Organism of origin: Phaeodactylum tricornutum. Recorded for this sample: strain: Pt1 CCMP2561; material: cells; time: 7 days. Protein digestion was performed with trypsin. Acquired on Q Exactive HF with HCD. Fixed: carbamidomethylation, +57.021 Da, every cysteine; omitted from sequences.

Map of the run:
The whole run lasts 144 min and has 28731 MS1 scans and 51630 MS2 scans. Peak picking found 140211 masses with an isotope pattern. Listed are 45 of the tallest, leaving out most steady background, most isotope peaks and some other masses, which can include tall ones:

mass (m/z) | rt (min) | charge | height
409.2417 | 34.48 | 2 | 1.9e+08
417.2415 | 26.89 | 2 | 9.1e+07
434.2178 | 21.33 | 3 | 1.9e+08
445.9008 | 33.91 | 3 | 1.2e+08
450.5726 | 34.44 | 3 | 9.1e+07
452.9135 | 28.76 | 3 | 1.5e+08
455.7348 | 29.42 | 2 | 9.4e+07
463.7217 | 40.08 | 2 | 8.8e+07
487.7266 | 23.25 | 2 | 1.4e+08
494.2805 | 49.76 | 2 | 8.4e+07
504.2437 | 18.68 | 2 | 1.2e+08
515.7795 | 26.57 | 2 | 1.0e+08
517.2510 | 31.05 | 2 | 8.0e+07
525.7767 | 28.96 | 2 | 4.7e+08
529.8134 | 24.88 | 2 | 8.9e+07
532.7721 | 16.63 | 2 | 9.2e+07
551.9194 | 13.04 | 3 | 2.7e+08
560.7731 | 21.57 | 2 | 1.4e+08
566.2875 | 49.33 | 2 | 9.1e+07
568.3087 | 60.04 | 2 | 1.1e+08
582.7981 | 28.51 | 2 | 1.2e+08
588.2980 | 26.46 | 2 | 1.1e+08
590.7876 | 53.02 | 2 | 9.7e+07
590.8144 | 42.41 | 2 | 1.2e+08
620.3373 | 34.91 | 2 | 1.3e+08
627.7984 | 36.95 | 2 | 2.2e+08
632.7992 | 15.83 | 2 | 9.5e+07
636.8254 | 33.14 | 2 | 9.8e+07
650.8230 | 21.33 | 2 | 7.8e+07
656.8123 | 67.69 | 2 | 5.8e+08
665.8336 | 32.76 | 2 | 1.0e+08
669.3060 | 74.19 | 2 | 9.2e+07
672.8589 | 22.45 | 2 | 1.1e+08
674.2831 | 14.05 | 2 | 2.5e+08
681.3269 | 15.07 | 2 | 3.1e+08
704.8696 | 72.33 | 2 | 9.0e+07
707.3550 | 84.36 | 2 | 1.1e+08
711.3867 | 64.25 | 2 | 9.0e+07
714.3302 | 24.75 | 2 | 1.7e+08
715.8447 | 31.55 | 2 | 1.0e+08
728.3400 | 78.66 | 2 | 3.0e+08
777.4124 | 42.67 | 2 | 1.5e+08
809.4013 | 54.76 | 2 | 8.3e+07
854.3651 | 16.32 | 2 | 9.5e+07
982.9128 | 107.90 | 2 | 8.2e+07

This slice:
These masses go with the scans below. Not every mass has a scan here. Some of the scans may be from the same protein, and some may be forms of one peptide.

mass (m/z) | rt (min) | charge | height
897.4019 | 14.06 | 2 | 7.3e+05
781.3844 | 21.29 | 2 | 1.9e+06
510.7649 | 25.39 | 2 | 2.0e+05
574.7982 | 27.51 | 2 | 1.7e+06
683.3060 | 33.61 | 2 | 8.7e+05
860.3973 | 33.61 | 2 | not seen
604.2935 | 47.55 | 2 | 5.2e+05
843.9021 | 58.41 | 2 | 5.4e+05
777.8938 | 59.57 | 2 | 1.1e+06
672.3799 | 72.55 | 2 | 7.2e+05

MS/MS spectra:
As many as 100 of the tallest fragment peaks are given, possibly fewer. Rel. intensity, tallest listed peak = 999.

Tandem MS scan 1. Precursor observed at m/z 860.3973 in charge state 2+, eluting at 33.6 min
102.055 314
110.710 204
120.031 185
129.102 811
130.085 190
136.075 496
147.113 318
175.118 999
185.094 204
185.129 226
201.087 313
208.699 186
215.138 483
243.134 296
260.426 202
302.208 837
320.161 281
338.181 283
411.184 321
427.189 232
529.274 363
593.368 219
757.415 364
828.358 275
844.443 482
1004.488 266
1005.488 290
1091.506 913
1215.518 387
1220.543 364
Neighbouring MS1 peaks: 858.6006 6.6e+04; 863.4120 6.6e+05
Candidate peptides:
  EIADAESCSPETLAAR - high
Identified fragments: 175.118 (y1), 757.415 (y7), 844.443 (y8), 1004.488 (y9), 1091.506 (y10), 1220.543 (y11), 243.134 (b2), 411.184 (b4-H2O), 102.055 (a1), 215.138 (a2), 185.129 (int. IA), 201.087 (int. AE), 1005.488 (y9 M+1)

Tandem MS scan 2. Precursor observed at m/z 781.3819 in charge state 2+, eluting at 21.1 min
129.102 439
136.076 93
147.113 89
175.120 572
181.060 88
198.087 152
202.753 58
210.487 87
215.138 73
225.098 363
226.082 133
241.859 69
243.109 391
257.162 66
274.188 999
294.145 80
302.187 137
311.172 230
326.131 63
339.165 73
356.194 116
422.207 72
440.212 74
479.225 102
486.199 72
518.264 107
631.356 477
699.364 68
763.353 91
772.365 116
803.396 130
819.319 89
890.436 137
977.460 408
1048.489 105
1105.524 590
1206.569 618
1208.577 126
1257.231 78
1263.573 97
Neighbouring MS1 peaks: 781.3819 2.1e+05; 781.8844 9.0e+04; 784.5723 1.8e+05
Candidate peptides:
  QNITGASSGDLSNAAR - very high
Identified fragments: 175.120 (y1), 518.264 (y5), 631.356 (y6), 803.396 (y8), 890.436 (y9), 977.460 (y10), 1048.489 (y11), 1105.524 (y12), 1206.569 (y13), 243.109 (b2), 356.194 (b3), 225.098 (b2-H2O), 226.082 (b2-NH3), 339.165 (b3-NH3), 440.212 (b4-NH3), 772.365 (p-H2O(2+)), 215.138 (int. IT)

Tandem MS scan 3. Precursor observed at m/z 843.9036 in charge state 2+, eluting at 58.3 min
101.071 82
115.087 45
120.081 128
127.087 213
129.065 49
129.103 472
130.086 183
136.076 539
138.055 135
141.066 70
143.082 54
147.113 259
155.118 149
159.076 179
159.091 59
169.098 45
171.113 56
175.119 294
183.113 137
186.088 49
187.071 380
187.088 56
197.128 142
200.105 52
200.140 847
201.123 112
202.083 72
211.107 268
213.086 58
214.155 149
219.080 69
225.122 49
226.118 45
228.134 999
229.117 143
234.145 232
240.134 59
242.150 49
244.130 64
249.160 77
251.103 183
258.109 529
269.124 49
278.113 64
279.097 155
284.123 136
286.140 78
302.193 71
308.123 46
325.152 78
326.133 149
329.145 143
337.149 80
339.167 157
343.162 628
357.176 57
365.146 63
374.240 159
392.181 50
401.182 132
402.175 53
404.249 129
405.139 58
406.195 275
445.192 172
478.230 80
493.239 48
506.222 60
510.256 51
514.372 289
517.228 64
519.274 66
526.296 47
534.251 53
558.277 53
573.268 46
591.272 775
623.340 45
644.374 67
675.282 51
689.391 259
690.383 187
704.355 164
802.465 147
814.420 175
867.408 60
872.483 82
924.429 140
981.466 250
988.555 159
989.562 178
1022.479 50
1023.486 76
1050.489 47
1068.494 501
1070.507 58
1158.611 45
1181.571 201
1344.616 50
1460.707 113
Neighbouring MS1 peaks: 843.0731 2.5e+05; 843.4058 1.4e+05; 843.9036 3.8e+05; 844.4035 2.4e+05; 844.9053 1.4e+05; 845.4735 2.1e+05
Candidate peptides:
  NLDYLSGGYIGQGDSK - very high
Identified fragments: 147.113 (y1), 234.145 (y2), 406.195 (y4), 534.251 (y5), 591.272 (y6), 704.355 (y7), 867.408 (y8), 924.429 (y9), 981.466 (y10), 1068.494 (y11), 1181.571 (y12), 228.134 (b2), 343.162 (b3), 506.222 (b4), 129.103 (y1-H2O), 130.086 (y1-NH3), 517.228 (y5-NH3), 573.268 (y6-H2O), 1050.489 (y11-H2O), 211.107 (b2-NH3), 325.152 (b3-H2O), 326.133 (b3-NH3), 200.140 (a2), 478.230 (a4), 171.113 (int. IG), 183.113 (int. LS-H2O), 186.088 (int. GQ), 201.123 (int. LS), 202.083 (int. SGG), 229.117 (int. LD), 251.103 (int. DY-CO), 278.113 (int. GGY), 279.097 (int. DY), 365.146 (int. SGGY), 392.181 (int. LDY), 101.071 (immonium Q), 136.076 (immonium Y)

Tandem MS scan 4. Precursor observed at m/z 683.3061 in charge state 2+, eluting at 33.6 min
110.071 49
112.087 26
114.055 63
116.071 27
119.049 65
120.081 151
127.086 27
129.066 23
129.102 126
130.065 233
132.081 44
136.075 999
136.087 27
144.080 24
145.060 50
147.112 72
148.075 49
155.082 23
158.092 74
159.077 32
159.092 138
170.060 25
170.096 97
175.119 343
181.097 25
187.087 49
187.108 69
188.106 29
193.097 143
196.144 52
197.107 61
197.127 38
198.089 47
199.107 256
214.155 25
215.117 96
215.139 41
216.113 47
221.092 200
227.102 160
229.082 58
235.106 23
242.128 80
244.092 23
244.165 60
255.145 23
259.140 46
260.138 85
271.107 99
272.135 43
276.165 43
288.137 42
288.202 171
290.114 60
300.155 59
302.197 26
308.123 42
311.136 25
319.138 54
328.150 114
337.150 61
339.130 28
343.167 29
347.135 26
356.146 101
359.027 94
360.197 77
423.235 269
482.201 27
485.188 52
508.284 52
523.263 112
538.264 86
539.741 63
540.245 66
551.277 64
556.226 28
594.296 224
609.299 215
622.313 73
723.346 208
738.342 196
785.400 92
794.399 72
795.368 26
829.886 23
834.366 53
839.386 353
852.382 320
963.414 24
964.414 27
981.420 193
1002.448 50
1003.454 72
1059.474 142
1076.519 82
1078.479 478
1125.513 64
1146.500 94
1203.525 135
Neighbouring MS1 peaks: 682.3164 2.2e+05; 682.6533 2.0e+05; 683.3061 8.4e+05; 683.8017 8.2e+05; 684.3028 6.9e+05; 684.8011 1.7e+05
Candidate peptides:
  WTPEEEAYANR - very high
Identified fragments: 175.119 (y1), 360.197 (y3), 523.263 (y4), 594.296 (y5), 723.346 (y6), 852.382 (y7), 981.420 (y8), 1078.479 (y9), 539.741 (y9(2+)), 288.137 (b2), 158.092 (y1-NH3), 272.135 (y2-NH3), 343.167 (y3-NH3), 834.366 (y7-H2O), 963.414 (y8-H2O), 964.414 (y8-NH3), 260.138 (a2), 328.150 (int. TPE), 356.146 (int. PEE), 485.188 (int. PEEE), 556.226 (int. PEEEA), 112.087 (immonium R-NH3), 136.075 (immonium Y), 159.092 (immonium W), 540.245 (y9(2+) M+1)

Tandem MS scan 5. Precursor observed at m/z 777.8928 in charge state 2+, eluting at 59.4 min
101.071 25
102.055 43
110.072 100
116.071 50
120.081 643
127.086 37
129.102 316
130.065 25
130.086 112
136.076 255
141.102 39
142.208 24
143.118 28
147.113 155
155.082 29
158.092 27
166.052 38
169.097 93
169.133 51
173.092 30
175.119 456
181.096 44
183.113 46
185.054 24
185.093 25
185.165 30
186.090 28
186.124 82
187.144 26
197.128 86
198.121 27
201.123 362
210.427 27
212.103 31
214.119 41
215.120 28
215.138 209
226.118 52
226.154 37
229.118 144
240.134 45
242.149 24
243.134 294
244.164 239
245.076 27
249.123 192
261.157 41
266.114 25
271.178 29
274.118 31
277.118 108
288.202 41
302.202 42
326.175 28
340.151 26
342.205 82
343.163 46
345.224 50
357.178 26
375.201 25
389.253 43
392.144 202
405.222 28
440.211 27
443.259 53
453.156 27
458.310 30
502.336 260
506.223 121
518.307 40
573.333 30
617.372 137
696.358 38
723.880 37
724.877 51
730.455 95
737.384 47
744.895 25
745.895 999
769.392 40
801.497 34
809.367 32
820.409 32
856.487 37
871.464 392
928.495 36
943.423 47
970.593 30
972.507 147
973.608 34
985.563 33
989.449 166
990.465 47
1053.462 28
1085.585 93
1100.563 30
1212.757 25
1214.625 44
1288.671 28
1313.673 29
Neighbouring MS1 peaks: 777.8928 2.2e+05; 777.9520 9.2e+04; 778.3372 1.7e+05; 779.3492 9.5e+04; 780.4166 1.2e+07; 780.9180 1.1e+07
Candidate peptides: none found

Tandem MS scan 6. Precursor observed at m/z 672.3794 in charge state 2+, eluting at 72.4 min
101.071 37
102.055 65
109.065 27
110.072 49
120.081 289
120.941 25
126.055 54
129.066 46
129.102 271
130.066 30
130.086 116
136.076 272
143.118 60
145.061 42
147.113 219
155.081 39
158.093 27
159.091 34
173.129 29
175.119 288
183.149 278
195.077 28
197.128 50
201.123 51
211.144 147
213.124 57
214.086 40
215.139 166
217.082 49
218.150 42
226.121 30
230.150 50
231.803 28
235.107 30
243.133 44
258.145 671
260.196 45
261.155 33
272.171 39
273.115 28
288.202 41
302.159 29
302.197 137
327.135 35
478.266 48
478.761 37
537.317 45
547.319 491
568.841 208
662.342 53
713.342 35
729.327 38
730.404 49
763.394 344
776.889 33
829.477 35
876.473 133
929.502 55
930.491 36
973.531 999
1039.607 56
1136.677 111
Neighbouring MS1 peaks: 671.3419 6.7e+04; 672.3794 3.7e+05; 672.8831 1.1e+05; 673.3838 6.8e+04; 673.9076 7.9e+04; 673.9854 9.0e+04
Candidate peptides:
  SGLLPLTDGTTLR - very high
Identified fragments: 175.119 (y1), 288.202 (y2), 547.319 (y5), 662.342 (y6), 763.394 (y7), 876.473 (y8), 973.531 (y9), 145.061 (b2), 258.145 (b3), 158.093 (y1-NH3), 478.266 (y9-H2O(2+)), 230.150 (a3), 183.149 (int. LP-CO), 197.128 (int. LT-H2O), 211.144 (int. LP), 215.139 (int. LT), 217.082 (int. TD)

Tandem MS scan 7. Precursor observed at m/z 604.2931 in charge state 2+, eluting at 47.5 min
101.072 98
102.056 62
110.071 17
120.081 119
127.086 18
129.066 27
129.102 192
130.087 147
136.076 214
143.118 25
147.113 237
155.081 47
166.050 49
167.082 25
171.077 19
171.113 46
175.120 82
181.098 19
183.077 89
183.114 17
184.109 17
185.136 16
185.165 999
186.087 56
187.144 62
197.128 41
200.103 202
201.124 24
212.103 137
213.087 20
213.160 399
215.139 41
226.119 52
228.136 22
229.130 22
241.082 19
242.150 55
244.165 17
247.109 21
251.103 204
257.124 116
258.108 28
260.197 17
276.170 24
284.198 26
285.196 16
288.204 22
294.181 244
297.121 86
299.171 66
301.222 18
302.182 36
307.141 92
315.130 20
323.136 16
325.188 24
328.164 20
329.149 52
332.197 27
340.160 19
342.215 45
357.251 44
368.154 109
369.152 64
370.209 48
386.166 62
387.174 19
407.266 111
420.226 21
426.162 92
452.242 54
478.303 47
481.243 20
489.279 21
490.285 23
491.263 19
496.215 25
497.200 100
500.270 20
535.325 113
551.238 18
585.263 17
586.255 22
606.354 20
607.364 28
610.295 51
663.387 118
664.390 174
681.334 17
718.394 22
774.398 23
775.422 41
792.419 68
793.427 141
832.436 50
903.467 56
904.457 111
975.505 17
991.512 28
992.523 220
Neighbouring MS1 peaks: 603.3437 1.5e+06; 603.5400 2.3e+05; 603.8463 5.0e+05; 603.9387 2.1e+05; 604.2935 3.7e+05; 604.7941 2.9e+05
Candidate peptides:
  DYPNINALCK - high
Identified fragments: 147.113 (y1), 307.141 (y2), 420.226 (y3), 491.263 (y4), 718.394 (y6), 832.436 (y7), 129.102 (y1-H2O), 130.087 (y1-NH3), 585.263 (b5-H2O), 586.255 (b5-NH3), 251.103 (a2), 136.076 (immonium Y)

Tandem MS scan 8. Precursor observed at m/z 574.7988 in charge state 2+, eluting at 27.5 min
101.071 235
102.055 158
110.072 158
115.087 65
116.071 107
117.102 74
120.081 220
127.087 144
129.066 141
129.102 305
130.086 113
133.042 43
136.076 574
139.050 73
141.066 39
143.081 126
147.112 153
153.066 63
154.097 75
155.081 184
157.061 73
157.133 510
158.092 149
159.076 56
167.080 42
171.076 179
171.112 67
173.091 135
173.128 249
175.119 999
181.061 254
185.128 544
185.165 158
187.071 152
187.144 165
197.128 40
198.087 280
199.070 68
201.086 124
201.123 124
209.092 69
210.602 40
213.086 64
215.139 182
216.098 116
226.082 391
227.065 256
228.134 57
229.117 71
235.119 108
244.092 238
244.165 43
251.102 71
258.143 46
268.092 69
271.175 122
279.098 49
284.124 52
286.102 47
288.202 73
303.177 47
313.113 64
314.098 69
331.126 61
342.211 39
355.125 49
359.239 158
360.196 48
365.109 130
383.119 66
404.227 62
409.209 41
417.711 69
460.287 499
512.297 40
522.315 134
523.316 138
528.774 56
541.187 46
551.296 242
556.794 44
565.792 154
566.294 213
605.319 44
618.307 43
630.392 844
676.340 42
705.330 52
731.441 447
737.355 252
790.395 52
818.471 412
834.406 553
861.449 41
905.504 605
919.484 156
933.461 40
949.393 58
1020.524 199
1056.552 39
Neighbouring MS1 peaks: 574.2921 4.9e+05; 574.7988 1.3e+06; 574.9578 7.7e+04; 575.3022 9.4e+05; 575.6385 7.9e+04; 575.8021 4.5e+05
Candidate peptides:
  QDSSTGLTALR - very high
Identified fragments: 175.119 (y1), 288.202 (y2), 359.239 (y3), 460.287 (y4), 630.392 (y6), 731.441 (y7), 818.471 (y8), 905.504 (y9), 1020.524 (y10), 244.092 (b2), 331.126 (b3), 158.092 (y1-NH3), 271.175 (y2-NH3), 342.211 (y3-NH3), 226.082 (b2-H2O), 227.065 (b2-NH3), 313.113 (b3-H2O), 314.098 (b3-NH3), 101.071 (a1), 216.098 (a2), 565.792 (p-H2O(2+)), 566.294 (p-H2O(2+) M+1)

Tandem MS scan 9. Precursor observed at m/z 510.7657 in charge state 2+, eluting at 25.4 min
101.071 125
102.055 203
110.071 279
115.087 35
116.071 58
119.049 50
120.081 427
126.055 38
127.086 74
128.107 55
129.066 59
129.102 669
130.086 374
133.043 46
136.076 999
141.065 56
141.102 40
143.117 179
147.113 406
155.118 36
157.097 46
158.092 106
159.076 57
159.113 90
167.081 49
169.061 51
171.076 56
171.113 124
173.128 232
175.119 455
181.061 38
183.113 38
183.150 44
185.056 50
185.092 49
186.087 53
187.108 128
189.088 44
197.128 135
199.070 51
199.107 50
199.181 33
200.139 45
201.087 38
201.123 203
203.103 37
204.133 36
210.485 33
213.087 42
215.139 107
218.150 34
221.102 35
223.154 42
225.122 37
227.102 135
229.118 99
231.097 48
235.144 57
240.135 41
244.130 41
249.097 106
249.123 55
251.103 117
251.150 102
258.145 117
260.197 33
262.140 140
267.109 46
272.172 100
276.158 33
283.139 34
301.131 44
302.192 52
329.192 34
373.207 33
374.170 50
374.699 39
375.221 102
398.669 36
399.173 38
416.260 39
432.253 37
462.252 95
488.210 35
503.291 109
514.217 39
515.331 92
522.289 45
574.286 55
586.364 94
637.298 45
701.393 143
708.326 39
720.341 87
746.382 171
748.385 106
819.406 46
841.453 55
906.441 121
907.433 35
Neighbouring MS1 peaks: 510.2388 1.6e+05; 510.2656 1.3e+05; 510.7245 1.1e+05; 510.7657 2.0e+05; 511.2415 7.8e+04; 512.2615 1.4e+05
Candidate peptides:
  ISVEESIDK via the M+1 peak - very high
Identified fragments: 147.113 (y1), 262.140 (y2), 375.221 (y3), 462.252 (y4), 720.341 (y6), 819.406 (y7), 906.441 (y8), 201.123 (b2), 129.102 (y1-H2O), 130.086 (y1-NH3), 244.130 (y2-H2O), 183.113 (b2-H2O), 173.128 (a2), 102.055 (immonium E)

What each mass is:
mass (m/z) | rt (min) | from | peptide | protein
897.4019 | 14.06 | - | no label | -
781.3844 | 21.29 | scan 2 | QNITGASSGDLSNAAR | Uncharacterized protein (B7S450)
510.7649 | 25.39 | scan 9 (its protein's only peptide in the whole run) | ISVEESIDK via the M+1 peak | PDS-like1 (rests on one peptide)
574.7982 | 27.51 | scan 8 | QDSSTGLTALR | Uncharacterized protein (B7S450)
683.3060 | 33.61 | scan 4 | WTPEEEAYANR | Uncharacterized protein (B7S450)
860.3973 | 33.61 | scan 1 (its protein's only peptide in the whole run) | EIADAESCSPETLAAR | GPI inositol-deacylase (B7FY55) (rests on one peptide)
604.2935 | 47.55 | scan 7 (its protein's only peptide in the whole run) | DYPNINALCK | PDS-like1 (rests on one peptide)
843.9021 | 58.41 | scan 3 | NLDYLSGGYIGQGDSK | Uncharacterized protein (B7S450)
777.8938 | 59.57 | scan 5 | no label | -
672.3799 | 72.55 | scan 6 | SGLLPLTDGTTLR | Uncharacterized protein (B7S450)

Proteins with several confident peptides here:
- Scans 2, 3, 4, 6 and 8: 5 peptides of Uncharacterized protein (PHATRDRAFT_bd1686, B7S450). These scans cover residues 60-70, 77-89, 400-415, 495-505 and 617-632 of its 633 residues.
- Scans 7 and 9: 2 peptides of PDS-like 1, phytoene desaturase-like protein, phytoene dehydrogenase-like protein (PDS-like1, B5Y509). These scans cover residues 70-79 and 266-274 of its 545 residues.